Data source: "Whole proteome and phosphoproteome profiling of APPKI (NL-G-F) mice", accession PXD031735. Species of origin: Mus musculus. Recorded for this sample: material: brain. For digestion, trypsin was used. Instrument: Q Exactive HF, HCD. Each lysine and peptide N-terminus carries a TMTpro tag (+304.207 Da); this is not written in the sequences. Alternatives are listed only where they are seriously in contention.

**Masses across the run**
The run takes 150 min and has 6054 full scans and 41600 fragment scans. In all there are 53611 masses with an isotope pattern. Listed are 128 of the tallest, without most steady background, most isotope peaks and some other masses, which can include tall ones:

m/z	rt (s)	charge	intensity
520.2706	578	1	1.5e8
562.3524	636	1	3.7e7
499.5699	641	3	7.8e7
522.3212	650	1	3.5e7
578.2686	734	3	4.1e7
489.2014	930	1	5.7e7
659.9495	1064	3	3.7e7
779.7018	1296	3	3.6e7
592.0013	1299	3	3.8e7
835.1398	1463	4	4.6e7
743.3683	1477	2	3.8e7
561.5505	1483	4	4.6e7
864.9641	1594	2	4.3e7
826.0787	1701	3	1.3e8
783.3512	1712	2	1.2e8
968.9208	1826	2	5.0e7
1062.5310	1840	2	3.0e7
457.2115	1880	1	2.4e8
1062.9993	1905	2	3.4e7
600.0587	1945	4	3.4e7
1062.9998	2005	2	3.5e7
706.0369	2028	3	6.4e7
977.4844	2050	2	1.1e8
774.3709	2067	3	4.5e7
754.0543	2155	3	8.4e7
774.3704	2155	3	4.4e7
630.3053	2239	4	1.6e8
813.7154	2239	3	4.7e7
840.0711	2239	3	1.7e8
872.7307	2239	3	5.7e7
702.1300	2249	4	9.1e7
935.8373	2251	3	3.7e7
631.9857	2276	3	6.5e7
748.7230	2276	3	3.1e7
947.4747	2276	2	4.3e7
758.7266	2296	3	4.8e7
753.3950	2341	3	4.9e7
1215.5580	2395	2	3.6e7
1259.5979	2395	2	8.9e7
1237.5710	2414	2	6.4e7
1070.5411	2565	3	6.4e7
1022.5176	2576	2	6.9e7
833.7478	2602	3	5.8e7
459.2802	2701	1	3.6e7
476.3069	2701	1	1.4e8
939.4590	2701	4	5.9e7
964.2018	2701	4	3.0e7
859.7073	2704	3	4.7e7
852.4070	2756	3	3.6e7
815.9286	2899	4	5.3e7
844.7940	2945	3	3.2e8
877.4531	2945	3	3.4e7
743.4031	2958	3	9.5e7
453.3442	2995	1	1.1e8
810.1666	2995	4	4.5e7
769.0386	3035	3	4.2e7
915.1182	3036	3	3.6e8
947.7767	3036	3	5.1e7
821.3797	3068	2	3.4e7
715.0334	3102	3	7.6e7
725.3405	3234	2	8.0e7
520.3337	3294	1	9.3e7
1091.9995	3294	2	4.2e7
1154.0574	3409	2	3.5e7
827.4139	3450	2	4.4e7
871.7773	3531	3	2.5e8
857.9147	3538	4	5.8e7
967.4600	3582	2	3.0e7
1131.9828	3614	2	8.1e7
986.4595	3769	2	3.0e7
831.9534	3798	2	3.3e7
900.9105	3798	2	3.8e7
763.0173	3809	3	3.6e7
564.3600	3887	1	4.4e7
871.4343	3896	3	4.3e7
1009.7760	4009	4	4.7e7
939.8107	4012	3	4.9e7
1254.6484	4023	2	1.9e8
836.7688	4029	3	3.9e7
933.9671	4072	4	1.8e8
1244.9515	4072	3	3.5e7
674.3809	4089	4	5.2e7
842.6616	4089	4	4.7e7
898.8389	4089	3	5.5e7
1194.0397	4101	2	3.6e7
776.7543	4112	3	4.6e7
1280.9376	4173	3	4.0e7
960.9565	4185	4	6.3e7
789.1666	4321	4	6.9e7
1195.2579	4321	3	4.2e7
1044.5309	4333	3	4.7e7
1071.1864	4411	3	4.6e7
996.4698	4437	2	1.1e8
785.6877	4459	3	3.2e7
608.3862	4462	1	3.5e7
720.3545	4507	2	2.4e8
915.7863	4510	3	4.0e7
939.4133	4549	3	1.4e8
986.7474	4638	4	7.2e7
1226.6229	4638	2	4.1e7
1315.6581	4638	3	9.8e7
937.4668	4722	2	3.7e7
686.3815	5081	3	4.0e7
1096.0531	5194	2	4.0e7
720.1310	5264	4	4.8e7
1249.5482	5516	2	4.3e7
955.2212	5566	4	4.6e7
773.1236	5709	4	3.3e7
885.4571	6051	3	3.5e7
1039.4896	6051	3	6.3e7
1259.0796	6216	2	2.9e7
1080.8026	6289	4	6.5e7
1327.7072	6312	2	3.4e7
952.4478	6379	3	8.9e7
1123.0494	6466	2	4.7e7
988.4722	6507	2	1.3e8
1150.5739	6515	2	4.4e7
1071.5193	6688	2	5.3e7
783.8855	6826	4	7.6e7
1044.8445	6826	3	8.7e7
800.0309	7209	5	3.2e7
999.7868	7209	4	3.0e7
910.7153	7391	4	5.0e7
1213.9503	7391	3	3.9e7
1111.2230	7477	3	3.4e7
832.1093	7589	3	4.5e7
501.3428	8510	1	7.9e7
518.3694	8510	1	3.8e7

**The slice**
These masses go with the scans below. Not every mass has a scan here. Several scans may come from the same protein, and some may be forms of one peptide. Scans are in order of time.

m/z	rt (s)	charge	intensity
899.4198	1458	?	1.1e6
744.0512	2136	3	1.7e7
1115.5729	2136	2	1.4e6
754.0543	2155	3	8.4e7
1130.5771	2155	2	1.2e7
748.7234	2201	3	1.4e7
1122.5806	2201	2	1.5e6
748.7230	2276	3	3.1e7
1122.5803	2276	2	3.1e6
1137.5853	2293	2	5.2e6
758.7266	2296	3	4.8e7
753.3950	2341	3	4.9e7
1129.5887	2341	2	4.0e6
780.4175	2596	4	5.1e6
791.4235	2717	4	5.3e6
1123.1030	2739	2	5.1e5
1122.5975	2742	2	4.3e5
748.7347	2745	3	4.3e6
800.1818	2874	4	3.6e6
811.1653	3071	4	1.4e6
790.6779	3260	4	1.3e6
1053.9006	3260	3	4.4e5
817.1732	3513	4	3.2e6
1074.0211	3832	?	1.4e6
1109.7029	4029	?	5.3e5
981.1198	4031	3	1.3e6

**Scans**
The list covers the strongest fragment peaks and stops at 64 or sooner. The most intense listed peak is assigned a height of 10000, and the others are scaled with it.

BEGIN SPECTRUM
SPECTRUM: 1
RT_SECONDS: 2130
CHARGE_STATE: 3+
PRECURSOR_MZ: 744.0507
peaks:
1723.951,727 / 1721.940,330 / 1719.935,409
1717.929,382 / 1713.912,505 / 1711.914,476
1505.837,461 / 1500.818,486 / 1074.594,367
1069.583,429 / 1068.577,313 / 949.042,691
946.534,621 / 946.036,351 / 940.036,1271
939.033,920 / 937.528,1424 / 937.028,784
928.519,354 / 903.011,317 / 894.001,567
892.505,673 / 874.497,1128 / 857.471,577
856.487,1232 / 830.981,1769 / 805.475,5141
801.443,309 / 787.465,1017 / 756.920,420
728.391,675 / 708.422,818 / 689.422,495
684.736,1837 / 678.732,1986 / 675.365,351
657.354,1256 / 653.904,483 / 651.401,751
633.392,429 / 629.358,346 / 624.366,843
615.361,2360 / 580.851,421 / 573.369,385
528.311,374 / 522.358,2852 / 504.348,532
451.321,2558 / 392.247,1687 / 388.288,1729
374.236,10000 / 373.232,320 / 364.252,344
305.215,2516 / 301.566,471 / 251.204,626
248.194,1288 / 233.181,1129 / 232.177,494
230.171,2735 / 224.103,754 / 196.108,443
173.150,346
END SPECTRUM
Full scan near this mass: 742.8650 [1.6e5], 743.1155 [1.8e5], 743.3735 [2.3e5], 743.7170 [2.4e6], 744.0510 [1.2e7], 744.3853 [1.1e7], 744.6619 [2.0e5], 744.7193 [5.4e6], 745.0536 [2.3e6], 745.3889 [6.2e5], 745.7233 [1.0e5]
Assignments: {"y1": 451.32, "y2": 522.36, "y3": 651.40, "y4": 708.42, "y5": 805.48, "y2-H2O": 504.35, "y3-H2O": 633.39, "y5-H2O": 787.47, "y6-H3PO4": 874.50, "y7-H3PO4(2+)": 653.90, "y8-H3PO4(2+)": 689.42, "y11-H3PO4(2+)": 830.98, "b3-H3PO4": 528.31, "b4-H3PO4": 657.35, "b5-H3PO4": 728.39, "b6-H3PO4(2+)": 580.85, "cleaved tag": 305.22}
Ranked matches:
* S[+79.9663]PGEAKS[+79.9663]PGEAK - 99%

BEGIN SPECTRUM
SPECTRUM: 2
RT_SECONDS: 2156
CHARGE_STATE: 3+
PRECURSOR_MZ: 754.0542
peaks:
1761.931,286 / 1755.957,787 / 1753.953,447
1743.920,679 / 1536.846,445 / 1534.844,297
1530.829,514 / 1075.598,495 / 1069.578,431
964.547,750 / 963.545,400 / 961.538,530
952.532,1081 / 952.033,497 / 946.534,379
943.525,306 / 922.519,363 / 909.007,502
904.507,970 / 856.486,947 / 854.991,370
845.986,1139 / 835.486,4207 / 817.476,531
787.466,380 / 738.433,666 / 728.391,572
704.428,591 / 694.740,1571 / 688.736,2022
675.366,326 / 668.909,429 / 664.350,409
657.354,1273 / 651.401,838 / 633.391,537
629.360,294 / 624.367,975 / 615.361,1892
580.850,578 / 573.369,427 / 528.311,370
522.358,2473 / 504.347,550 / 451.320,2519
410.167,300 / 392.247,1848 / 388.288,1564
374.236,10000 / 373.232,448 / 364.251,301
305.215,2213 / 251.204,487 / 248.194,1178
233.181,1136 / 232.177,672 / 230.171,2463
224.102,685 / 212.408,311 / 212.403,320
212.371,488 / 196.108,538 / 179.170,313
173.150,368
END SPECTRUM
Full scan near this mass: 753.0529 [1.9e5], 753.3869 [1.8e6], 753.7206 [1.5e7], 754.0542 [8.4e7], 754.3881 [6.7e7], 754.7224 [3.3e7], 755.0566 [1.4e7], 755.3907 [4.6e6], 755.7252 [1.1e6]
Assignments: {"y1": 451.32, "y2": 522.36, "y3": 651.40, "y4": 738.43, "y5": 835.49, "y2-H2O": 504.35, "y3-H2O": 633.39, "y5-H2O": 817.48, "y6-H3PO4": 904.51, "y7-H3PO4(2+)": 668.91, "y8-H3PO4(2+)": 704.43, "y11-H3PO4(2+)": 845.99, "b3-H3PO4": 528.31, "b4-H3PO4": 657.35, "b5-H3PO4": 728.39, "b6-H3PO4(2+)": 580.85, "b7-H3PO4(2+)": 664.35, "internal PGEAK": 787.47, "cleaved tag": 305.22}
Ranked matches:
* S[+79.9663]PGEAKS[+79.9663]PSEAK - 99%

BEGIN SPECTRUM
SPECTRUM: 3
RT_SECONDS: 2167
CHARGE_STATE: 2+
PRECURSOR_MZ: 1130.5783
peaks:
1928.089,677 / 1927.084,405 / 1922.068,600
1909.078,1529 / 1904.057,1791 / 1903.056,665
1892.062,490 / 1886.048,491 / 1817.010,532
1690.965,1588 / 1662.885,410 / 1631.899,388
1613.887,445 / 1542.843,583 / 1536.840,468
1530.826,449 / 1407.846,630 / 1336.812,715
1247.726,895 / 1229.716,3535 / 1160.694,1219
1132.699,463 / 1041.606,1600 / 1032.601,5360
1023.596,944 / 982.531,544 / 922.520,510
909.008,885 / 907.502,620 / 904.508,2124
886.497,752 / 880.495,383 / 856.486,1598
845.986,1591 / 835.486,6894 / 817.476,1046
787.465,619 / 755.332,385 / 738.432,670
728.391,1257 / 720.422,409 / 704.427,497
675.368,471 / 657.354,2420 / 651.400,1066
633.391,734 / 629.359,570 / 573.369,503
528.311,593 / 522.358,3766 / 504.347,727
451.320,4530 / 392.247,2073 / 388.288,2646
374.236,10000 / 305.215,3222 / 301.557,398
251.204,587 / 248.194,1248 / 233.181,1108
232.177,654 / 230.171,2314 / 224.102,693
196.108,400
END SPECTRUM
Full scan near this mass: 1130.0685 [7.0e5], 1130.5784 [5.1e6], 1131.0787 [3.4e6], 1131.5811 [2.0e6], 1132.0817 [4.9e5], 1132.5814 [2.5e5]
The same neutral mass as scan 2, in a different charge state and at about the same time. Recurring here: scan 2's y1, y2, y3, y4 and y5.
Assignments: {"y1": 451.32, "y2": 522.36, "y3": 651.40, "y4": 738.43, "y5": 835.49, "b4": 755.33, "y2-H2O": 504.35, "y3-H2O": 633.39, "y4-H2O": 720.42, "y5-H2O": 817.48, "y6-H3PO4": 904.51, "y7-H3PO4": 1336.81, "y8-H3PO4": 1407.85, "y8-H3PO4(2+)": 704.43, "y11-H3PO4": 1690.97, "y11-H3PO4(2+)": 845.99, "b3-H3PO4": 528.31, "b4-H3PO4": 657.35, "b5-H3PO4": 728.39, "b6-H3PO4": 1160.69, "internal PGEAK": 787.47, "cleaved tag": 305.22}
Ranked matches:
* S[+79.9663]PGEAKS[+79.9663]PSEAK - 95%

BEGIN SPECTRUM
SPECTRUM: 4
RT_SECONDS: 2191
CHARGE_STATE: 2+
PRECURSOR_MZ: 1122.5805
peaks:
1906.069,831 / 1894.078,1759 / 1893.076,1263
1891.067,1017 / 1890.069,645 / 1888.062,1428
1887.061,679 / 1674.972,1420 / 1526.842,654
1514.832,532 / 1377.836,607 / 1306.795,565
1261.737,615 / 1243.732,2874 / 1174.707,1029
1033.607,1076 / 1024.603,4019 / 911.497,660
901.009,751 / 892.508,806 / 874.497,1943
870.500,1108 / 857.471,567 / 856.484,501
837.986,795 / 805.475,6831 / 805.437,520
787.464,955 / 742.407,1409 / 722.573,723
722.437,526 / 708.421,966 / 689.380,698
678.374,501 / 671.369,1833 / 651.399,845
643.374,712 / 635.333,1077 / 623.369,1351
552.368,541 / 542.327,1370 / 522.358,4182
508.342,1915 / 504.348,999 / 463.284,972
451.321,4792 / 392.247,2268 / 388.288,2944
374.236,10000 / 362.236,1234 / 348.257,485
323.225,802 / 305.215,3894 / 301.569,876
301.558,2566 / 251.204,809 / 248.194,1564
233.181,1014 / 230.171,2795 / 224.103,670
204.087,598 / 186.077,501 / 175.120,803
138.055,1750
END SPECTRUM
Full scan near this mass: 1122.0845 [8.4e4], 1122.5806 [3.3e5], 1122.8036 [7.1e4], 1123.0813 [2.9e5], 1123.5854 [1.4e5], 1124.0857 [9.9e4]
Assignments: {"y1": 451.32, "y2": 522.36, "y3": 651.40, "y4": 708.42, "y5": 805.48, "y2-H2O": 504.35, "y5-H2O": 787.46, "y6-H3PO4": 874.50, "y7-H3PO4": 1306.80, "y8-H3PO4": 1377.84, "y11-H3PO4": 1674.97, "y11-H3PO4(2+)": 837.99, "b3-H3PO4": 542.33, "b4-H3PO4": 671.37, "b5-H3PO4": 742.41, "b6-H3PO4": 1174.71, "cleaved tag": 305.22}
Ranked matches:
* S[+79.9663]PAEAKS[+79.9663]PGEAK - 99%

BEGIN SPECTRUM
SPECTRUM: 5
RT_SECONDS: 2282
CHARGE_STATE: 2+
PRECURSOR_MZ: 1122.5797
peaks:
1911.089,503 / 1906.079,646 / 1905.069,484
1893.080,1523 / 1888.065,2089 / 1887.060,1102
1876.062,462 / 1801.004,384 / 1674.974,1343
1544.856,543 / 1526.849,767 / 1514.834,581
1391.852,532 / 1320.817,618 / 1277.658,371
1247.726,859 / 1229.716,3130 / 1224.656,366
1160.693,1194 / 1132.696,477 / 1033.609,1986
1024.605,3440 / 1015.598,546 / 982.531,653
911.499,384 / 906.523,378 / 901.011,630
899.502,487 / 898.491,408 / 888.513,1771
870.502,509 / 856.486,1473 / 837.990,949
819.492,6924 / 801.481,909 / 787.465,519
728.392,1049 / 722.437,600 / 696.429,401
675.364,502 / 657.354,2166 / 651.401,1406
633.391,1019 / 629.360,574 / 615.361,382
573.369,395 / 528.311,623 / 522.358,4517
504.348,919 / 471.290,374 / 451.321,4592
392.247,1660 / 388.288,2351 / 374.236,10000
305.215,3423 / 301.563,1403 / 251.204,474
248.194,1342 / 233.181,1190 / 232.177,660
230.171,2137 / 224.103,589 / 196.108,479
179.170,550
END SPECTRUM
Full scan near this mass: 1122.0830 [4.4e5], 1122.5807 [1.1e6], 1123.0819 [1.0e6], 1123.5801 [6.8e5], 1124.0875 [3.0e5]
Assignments: {"y1": 451.32, "y2": 522.36, "y3": 651.40, "y4": 722.44, "y5": 819.49, "y2-H2O": 504.35, "y3-H2O": 633.39, "y5-H2O": 801.48, "y6-H3PO4": 888.51, "y7-H3PO4": 1320.82, "y8-H3PO4": 1391.85, "y8-H3PO4(2+)": 696.43, "y11-H3PO4": 1674.97, "y11-H3PO4(2+)": 837.99, "b2-H3PO4": 471.29, "b3-H3PO4": 528.31, "b4-H3PO4": 657.35, "b5-H3PO4": 728.39, "b6-H3PO4": 1160.69, "internal PGEAK": 787.47, "cleaved tag": 305.22}
Ranked matches:
* S[+79.9663]PGEAKS[+79.9663]PAEAK - 99%

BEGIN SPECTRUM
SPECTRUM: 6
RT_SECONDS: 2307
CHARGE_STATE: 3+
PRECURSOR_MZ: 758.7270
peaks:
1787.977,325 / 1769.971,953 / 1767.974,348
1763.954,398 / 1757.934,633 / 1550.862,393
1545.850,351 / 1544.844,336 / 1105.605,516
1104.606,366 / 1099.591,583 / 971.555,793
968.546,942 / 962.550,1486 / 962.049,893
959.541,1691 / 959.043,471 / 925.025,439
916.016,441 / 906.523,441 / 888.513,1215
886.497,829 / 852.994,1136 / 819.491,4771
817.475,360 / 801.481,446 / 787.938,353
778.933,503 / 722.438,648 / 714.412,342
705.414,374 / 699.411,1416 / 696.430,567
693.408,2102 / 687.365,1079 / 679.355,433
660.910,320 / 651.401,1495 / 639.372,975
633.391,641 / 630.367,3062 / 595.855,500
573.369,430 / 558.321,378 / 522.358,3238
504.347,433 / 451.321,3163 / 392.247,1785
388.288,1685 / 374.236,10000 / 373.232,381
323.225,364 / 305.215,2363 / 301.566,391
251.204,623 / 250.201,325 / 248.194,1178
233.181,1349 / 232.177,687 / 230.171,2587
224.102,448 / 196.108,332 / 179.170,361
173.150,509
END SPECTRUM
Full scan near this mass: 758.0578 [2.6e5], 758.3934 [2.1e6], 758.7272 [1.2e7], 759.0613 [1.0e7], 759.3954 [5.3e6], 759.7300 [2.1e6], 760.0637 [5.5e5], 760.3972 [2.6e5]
Assignments: {"y1": 451.32, "y2": 522.36, "y3": 651.40, "y4": 722.44, "y5": 819.49, "y2-H2O": 504.35, "y3-H2O": 633.39, "y4-NH3": 705.41, "y5-H2O": 801.48, "y6-H3PO4": 888.51, "y7-H3PO4(2+)": 660.91, "y8-H3PO4(2+)": 696.43, "y11-H3PO4(2+)": 852.99, "b3-H3PO4": 558.32, "b4-H3PO4": 687.37, "b6-H3PO4(2+)": 595.86, "b7-H3PO4(2+)": 679.36, "internal PSEAK": 817.48, "cleaved tag": 305.22}
Ranked matches:
* S[+79.9663]PSEAKS[+79.9663]PAEAK - 85%
* SPS[+79.9663]EAKS[+79.9663]PAEAK - 10%
Positional isomers that this scan does not fully resolve.

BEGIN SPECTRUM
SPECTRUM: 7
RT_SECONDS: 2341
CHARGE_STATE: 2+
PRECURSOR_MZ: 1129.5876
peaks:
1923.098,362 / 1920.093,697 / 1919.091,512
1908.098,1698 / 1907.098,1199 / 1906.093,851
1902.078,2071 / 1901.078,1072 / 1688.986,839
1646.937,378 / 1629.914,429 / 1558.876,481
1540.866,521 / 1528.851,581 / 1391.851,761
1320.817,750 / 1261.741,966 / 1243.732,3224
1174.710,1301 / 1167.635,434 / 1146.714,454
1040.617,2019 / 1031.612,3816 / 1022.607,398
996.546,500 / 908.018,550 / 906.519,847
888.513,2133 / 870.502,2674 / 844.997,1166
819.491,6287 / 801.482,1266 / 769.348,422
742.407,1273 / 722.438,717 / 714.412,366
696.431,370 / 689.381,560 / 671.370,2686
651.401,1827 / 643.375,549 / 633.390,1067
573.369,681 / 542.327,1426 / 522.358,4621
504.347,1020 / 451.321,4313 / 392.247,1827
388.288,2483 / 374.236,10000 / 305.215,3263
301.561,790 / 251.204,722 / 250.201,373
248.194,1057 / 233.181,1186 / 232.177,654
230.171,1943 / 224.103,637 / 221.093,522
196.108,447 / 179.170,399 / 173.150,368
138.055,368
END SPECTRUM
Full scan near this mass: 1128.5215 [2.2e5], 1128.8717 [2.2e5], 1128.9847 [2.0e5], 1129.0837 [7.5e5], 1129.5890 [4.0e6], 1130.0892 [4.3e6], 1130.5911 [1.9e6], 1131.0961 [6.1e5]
Assignments: {"y1": 451.32, "y2": 522.36, "y3": 651.40, "y4": 722.44, "y5": 819.49, "b4": 769.35, "y2-H2O": 504.35, "y3-H2O": 633.39, "y5-H2O": 801.48, "y6-H3PO4": 888.51, "y7-H3PO4": 1320.82, "y8-H3PO4": 1391.85, "y8-H3PO4(2+)": 696.43, "y11-H3PO4": 1688.99, "y11-H3PO4(2+)": 845.00, "b3-H3PO4": 542.33, "b4-H3PO4": 671.37, "b5-H3PO4": 742.41, "b6-H3PO4": 1174.71, "cleaved tag": 305.22}
Ranked matches:
* S[+79.9663]PAEAKS[+79.9663]PAEAK - 99%

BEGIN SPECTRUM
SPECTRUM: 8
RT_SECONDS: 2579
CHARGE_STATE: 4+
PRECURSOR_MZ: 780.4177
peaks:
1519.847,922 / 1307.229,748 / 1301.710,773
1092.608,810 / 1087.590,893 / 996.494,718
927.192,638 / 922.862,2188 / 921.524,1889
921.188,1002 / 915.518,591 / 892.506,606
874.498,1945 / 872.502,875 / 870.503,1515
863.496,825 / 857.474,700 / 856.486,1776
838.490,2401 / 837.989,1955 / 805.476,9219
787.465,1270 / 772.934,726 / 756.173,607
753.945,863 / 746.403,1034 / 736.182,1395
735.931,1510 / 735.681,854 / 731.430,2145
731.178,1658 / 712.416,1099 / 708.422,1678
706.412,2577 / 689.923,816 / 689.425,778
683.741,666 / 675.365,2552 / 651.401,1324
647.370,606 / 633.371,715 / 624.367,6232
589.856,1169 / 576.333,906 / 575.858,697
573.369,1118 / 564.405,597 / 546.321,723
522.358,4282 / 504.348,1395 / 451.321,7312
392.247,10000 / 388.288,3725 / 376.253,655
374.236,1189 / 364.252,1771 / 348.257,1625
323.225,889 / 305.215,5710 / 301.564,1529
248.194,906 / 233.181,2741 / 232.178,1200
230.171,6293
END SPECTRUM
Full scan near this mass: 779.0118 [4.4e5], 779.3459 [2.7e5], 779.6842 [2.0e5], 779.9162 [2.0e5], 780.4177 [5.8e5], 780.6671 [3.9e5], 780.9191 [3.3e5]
Assignments: {"y1": 451.32, "y2": 522.36, "y3": 651.40, "y4": 708.42, "y5": 805.48, "b1": 392.25, "b3": 546.32, "b4": 675.37, "b5": 746.40, "b6(2+)": 589.86, "y2-H2O": 504.35, "y5-H2O": 787.47, "y6-H3PO4": 874.50, "y8-H3PO4(2+)": 689.43, "y9-H3PO4(2+)": 753.95, "y11-H3PO4(2+)": 837.99, "b7-H3PO4(2+)": 624.37, "b10-H3PO4(2+)": 772.93, "a1": 364.25, "a4": 647.37, "cleaved tag": 305.22, "y8-H3PO4(2+) iso1": 689.92, "y11-H3PO4(2+) iso1": 838.49}
Ranked matches:
* SPGEAKS[+79.9663]PAEAKS[+79.9663]PGEAK with an M+1 precursor - 99%

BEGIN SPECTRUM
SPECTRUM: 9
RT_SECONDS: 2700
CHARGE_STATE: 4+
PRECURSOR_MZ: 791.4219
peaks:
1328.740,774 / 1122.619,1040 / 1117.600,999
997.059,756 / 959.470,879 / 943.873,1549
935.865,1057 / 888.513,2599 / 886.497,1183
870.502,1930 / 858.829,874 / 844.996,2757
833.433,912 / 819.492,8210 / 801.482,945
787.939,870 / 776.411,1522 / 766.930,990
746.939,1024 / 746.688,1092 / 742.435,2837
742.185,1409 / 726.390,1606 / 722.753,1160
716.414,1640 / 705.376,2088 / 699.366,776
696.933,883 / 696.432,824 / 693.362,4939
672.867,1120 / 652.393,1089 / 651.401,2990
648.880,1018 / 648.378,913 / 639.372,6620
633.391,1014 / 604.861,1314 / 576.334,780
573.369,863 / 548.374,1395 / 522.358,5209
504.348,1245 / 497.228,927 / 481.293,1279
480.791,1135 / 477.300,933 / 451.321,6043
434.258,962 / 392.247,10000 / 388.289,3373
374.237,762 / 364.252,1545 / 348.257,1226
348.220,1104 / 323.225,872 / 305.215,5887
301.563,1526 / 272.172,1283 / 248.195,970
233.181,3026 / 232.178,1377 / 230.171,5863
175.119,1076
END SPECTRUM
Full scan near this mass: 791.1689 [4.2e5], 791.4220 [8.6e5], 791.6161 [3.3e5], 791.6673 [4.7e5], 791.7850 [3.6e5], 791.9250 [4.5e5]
Assignments: {"y1": 451.32, "y2": 522.36, "y3": 651.40, "y5": 819.49, "y17(4+)": 693.36, "b1": 392.25, "b3": 576.33, "b4": 705.38, "b5": 776.41, "b6(2+)": 604.86, "y2-H2O": 504.35, "y3-H2O": 633.39, "y5-H2O": 801.48, "y6-H3PO4": 888.51, "y8-H3PO4(2+)": 696.43, "y11-H3PO4(2+)": 845.00, "b7-H3PO4(2+)": 639.37, "b10-H3PO4(2+)": 787.94, "a1": 364.25, "cleaved tag": 305.22, "y8-H3PO4(2+) iso1": 696.93}
Ranked matches:
* SPSEAKS[+79.9663]PAEAKS[+79.9663]PAEAK with an M+1 precursor - 99%

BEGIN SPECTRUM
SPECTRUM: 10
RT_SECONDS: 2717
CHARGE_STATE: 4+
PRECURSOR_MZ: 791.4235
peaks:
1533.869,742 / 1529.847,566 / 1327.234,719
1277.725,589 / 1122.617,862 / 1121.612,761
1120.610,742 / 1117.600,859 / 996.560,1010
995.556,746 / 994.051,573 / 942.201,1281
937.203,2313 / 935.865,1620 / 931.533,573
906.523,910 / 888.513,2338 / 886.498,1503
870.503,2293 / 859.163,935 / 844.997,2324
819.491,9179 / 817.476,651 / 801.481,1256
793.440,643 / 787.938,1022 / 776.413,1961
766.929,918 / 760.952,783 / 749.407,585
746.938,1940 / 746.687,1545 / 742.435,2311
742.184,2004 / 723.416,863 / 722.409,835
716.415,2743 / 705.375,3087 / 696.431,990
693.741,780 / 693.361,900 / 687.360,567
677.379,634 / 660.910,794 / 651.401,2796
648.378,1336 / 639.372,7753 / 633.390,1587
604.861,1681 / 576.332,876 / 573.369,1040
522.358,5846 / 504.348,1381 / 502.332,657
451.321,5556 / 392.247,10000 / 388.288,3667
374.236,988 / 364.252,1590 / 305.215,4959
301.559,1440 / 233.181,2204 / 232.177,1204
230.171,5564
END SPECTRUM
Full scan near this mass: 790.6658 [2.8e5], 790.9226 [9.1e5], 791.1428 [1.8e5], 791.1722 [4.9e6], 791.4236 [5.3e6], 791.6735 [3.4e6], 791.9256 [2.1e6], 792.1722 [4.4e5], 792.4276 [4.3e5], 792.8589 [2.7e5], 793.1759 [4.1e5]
Assignments: {"y1": 451.32, "y2": 522.36, "y3": 651.40, "y5": 819.49, "y17(4+)": 693.36, "b1": 392.25, "b3": 576.33, "b4": 705.38, "b5": 776.41, "b6(2+)": 604.86, "y2-H2O": 504.35, "y3-H2O": 633.39, "y5-H2O": 801.48, "y6-H3PO4": 888.51, "y7-H3PO4(2+)": 660.91, "y8-H3PO4(2+)": 696.43, "y9-H3PO4(2+)": 760.95, "y11-H3PO4(2+)": 845.00, "b4-H2O": 687.36, "b7-H3PO4(2+)": 639.37, "b9-H3PO4(2+)": 723.42, "b10-H3PO4(2+)": 787.94, "a1": 364.25, "a4": 677.38, "internal PSEAK": 817.48, "cleaved tag": 305.22}
Ranked matches:
* SPSEAKS[+79.9663]PAEAKS[+79.9663]PAEAK with an M+1 precursor - 98%

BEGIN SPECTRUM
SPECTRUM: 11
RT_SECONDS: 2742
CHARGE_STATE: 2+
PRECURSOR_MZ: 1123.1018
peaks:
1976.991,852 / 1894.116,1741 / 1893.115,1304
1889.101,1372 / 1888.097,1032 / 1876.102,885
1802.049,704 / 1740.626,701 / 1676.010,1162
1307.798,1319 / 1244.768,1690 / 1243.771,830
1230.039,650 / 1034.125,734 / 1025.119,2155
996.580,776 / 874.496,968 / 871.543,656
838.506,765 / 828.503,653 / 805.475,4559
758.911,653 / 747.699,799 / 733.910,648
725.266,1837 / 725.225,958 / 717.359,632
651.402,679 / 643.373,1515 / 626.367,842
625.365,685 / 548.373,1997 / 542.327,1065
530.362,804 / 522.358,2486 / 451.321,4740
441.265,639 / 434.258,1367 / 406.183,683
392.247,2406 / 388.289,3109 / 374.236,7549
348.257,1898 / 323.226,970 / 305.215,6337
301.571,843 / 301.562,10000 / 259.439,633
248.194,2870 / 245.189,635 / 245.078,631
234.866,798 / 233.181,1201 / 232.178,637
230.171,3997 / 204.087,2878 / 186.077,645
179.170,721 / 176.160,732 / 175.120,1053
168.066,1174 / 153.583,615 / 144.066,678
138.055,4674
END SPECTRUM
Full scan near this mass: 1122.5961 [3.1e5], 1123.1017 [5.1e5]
Assignments: {"y1": 451.32, "y2": 522.36, "y3": 651.40, "y5": 805.48, "y6-H3PO4": 874.50, "b3-H3PO4": 542.33, "b4-H3PO4": 643.37, "cleaved tag": 305.22}
Ranked matches:
* S[+79.9663]PATVKS[+79.9663]PGEAK with an M+1 precursor - 85%
* SPAT[+79.9663]VKS[+79.9663]PGEAK with an M+1 precursor - 15%
Positional isomers that this scan does not fully resolve.

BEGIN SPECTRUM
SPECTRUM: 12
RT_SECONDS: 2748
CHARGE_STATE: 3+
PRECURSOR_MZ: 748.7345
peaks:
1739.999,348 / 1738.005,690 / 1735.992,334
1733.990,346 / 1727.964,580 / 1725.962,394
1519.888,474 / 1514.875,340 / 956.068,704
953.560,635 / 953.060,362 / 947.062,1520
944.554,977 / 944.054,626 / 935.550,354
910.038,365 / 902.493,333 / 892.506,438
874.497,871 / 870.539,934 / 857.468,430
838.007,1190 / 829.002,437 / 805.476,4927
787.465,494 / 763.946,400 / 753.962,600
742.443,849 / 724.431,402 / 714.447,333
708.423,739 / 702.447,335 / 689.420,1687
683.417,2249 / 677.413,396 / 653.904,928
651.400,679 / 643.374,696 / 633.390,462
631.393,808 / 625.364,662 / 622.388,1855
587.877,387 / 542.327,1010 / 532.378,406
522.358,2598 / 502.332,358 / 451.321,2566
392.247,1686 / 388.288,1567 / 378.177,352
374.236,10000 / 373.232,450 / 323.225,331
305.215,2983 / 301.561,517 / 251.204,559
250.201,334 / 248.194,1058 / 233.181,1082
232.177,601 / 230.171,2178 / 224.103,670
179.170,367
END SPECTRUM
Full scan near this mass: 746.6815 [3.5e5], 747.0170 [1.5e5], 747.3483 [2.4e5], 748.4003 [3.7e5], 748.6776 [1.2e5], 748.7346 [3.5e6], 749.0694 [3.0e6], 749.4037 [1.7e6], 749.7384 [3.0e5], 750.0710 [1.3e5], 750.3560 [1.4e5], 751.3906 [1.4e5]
Assignments: {"y1": 451.32, "y2": 522.36, "y3": 651.40, "y4": 708.42, "y5": 805.48, "y3-H2O": 633.39, "y5-H2O": 787.47, "y6-H3PO4": 874.50, "y7-H3PO4(2+)": 653.90, "y9-H3PO4(2+)": 753.96, "y11-H3PO4(2+)": 838.01, "b3-H3PO4": 542.33, "b4-H3PO4": 643.37, "b5-H3PO4": 742.44, "b6-H3PO4(2+)": 587.88, "cleaved tag": 305.22}
Ranked matches:
* S[+79.9663]PATVKS[+79.9663]PGEAK - 99%

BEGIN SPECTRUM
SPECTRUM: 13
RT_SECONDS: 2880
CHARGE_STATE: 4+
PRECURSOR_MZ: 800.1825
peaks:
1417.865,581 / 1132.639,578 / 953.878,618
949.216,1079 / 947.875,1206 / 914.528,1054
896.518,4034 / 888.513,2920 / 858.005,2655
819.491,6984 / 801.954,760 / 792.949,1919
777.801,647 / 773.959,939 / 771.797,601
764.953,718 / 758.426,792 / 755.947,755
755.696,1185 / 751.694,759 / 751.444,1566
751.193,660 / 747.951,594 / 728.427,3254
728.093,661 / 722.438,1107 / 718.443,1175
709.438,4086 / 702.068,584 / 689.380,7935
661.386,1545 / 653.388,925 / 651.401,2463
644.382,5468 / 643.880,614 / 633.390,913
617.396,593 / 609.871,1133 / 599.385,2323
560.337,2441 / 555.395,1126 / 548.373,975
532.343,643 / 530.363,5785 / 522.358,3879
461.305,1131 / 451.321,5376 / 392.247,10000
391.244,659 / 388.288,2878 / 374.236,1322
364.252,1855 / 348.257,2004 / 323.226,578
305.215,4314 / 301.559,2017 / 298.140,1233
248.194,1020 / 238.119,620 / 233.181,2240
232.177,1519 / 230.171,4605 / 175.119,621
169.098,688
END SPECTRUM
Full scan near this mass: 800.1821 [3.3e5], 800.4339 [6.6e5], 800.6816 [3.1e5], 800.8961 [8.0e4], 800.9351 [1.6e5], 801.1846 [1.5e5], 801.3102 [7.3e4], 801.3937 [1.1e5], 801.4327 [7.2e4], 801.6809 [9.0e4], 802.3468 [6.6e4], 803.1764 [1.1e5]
Assignments: {"y1": 451.32, "y2": 522.36, "y3": 651.40, "y4": 722.44, "y5": 819.49, "y8(2+)": 758.43, "b1": 392.25, "b3": 560.34, "b4": 689.38, "b6(2+)": 609.87, "y3-H2O": 633.39, "y6-H3PO4": 888.51, "y8-H3PO4": 1417.87, "y8-H3PO4(2+)": 709.44, "y9-H3PO4(2+)": 773.96, "y11-H3PO4(2+)": 858.01, "b7-H3PO4(2+)": 644.38, "b9-H3PO4(2+)": 728.43, "b10-H3PO4(2+)": 792.95, "a1": 364.25, "a2": 461.31, "a3": 532.34, "a4": 661.39, "internal PA": 169.10, "internal PAE": 298.14, "internal PK": 530.36, "cleaved tag": 305.22}
Ranked matches:
* SPAEPKS[+79.9663]PAEPKS[+79.9663]PAEAK - 99%

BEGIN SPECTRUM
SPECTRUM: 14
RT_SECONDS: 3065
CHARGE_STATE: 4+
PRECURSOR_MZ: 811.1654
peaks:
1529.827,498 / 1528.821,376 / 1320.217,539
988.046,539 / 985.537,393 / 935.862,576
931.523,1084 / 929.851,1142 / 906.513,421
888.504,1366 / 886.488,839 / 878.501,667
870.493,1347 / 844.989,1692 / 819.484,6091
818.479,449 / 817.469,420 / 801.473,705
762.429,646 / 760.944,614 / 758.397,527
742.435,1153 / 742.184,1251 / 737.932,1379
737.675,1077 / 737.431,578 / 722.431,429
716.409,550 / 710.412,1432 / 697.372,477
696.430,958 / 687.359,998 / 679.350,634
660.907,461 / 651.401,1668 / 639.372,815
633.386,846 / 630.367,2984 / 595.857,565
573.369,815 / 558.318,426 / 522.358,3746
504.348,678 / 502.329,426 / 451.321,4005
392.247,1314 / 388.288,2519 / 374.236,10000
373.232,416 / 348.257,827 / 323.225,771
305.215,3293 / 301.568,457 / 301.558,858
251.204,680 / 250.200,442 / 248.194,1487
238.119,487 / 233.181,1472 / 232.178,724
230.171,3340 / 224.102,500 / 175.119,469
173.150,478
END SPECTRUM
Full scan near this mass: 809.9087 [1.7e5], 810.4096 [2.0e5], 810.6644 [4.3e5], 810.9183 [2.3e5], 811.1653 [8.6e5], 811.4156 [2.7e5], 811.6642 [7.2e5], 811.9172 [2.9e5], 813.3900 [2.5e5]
Relative to scan 6, the neutral mass is about 967.47 Da heavier. Recurring here: that scan's y1, y2, y3, y4 and y5.
Assignments: {"y1": 451.32, "y2": 522.36, "y3": 651.40, "y4": 722.43, "y5": 819.48, "b1": 392.25, "y2-H2O": 504.35, "y3-H2O": 633.39, "y5-H2O": 801.47, "y7-H3PO4(2+)": 660.91, "y8-H3PO4(2+)": 696.43, "y9-H3PO4(2+)": 760.94, "y11-H3PO4(2+)": 844.99, "b3-H3PO4": 558.32, "b4-H3PO4": 687.36, "b5-H3PO4": 758.40, "b6-H3PO4(2+)": 595.86, "b7-H3PO4(2+)": 679.35, "cleaved tag": 305.22}
Ranked matches:
* SPS[+79.9663]EAKS[+79.9663]PAEAKS[+79.9663]PAEAK - 65%
* S[+79.9663]PSEAKS[+79.9663]PAEAKS[+79.9663]PAEAK - 30%
Positional isomers that this scan does not fully resolve.

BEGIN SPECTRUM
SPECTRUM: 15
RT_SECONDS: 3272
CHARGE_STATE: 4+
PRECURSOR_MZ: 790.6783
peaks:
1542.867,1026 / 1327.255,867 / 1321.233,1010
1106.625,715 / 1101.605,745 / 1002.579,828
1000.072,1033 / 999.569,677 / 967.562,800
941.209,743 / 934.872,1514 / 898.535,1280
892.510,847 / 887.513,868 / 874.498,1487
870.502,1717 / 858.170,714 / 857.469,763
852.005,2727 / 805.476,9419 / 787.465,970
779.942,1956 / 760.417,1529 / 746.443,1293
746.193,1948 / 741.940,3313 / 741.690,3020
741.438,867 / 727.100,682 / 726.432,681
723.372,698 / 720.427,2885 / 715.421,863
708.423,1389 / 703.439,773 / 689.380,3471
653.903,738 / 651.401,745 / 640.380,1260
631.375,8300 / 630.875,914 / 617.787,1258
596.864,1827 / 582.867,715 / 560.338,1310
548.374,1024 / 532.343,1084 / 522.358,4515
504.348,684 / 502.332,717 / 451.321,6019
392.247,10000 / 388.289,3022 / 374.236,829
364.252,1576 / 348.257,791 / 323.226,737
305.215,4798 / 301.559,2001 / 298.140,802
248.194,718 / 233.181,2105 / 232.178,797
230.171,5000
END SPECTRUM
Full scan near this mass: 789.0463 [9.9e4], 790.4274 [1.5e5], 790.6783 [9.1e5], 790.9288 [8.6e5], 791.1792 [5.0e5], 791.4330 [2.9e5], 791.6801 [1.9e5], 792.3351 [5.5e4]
Assignments: {"y1": 451.32, "y2": 522.36, "y3": 651.40, "y4": 708.42, "y5": 805.48, "b1": 392.25, "b3": 560.34, "b4": 689.38, "b5": 760.42, "b6(2+)": 596.86, "y2-H2O": 504.35, "y5-H2O": 787.47, "y6-H3PO4": 874.50, "y7-H3PO4(2+)": 653.90, "y8-H3PO4(2+)": 703.44, "y11-H3PO4(2+)": 852.01, "b7-H3PO4(2+)": 631.38, "b9-H3PO4(2+)": 715.42, "b10-H3PO4(2+)": 779.94, "a1": 364.25, "a3": 532.34, "internal PAE": 298.14, "cleaved tag": 305.22}
Ranked matches:
* SPAEAKS[+79.9663]PAEVKS[+79.9663]PGEAK - 99%

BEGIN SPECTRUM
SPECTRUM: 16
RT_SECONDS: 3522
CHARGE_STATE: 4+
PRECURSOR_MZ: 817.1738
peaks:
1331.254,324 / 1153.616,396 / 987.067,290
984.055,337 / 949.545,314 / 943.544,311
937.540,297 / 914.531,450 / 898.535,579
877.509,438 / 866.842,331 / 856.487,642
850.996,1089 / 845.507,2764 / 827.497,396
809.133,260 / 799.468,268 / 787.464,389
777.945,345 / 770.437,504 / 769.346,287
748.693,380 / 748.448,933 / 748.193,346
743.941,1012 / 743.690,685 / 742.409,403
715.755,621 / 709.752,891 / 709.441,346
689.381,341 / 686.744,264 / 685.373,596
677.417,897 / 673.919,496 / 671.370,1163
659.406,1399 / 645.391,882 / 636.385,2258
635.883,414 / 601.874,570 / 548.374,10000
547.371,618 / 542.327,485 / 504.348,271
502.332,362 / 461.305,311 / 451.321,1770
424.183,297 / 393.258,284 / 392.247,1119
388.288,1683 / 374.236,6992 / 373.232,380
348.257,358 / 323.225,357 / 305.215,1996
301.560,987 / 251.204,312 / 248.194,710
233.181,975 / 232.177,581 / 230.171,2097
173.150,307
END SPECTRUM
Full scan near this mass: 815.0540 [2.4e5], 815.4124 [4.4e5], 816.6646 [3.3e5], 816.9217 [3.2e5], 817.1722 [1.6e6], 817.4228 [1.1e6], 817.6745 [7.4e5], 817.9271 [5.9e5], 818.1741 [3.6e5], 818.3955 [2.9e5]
Assignments: {"y1": 451.32, "y2": 548.37, "y3": 677.42, "y4": 748.45, "y5": 845.51, "b4": 769.35, "y3-H2O": 659.41, "y5-H2O": 827.50, "y6-H3PO4": 914.53, "y7-H3PO4(2+)": 673.92, "y8-H3PO4(2+)": 709.44, "y11-H3PO4(2+)": 851.00, "b3-H3PO4": 542.33, "b4-H3PO4": 671.37, "b5-H3PO4": 770.44, "b6-H3PO4(2+)": 601.87, "b7-H3PO4(2+)": 685.37, "internal AK": 504.35, "internal PGEAK": 787.46, "cleaved tag": 305.22}
Ranked matches:
* S[+79.9663]PAEVKS[+79.9663]PGEAKS[+79.9663]PAEPK - 90%

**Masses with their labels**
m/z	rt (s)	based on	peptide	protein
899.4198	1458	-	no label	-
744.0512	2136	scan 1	S[+79.9663]PGEAKS[+79.9663]PGEAK	Nefh
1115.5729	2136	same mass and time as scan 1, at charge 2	S[+79.9663]PGEAKS[+79.9663]PGEAK	Nefh
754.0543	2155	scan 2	S[+79.9663]PGEAKS[+79.9663]PSEAK	Nefh
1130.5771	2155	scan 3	S[+79.9663]PGEAKS[+79.9663]PSEAK	Nefh
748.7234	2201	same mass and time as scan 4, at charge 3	S[+79.9663]PAEAKS[+79.9663]PGEAK	Nefh
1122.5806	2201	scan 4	S[+79.9663]PAEAKS[+79.9663]PGEAK	Nefh
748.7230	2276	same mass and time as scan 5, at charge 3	S[+79.9663]PGEAKS[+79.9663]PAEAK	Nefh
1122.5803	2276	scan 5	S[+79.9663]PGEAKS[+79.9663]PAEAK	Nefh
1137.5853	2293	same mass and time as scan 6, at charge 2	S[+79.9663]PSEAKS[+79.9663]PAEAK (site uncertain)	Nefh
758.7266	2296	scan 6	S[+79.9663]PSEAKS[+79.9663]PAEAK (site uncertain)	Nefh
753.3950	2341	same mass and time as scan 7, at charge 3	S[+79.9663]PAEAKS[+79.9663]PAEAK	Nefh
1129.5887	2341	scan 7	S[+79.9663]PAEAKS[+79.9663]PAEAK	Nefh
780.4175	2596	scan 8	SPGEAKS[+79.9663]PAEAKS[+79.9663]PGEAK with an M+1 precursor	Nefh
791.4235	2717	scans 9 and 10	SPSEAKS[+79.9663]PAEAKS[+79.9663]PAEAK with an M+1 precursor	Nefh
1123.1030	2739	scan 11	S[+79.9663]PATVKS[+79.9663]PGEAK with an M+1 precursor (site uncertain)	Nefh
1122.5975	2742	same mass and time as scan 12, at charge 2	S[+79.9663]PATVKS[+79.9663]PGEAK	Nefh
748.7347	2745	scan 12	S[+79.9663]PATVKS[+79.9663]PGEAK	Nefh
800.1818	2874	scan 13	SPAEPKS[+79.9663]PAEPKS[+79.9663]PAEAK	Nefh
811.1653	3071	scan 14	SPS[+79.9663]EAKS[+79.9663]PAEAKS[+79.9663]PAEAK (site uncertain)	Nefh
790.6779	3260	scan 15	SPAEAKS[+79.9663]PAEVKS[+79.9663]PGEAK	Nefh
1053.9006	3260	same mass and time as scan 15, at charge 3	SPAEAKS[+79.9663]PAEVKS[+79.9663]PGEAK	Nefh
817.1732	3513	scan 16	S[+79.9663]PAEVKS[+79.9663]PGEAKS[+79.9663]PAEPK	Nefh
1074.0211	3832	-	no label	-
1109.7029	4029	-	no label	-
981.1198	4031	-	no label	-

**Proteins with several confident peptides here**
- Scans 1, 2, 3, 4, 5, 6, 7, 8, 9, 10, 11, 12, 13, 14, 15 and 16: 12 peptides of Neurofilament heavy polypeptide (Nefh, P19246). These scans cover residues 523-546, 559-576, 583-612 and 667-690 of its 1090 residues.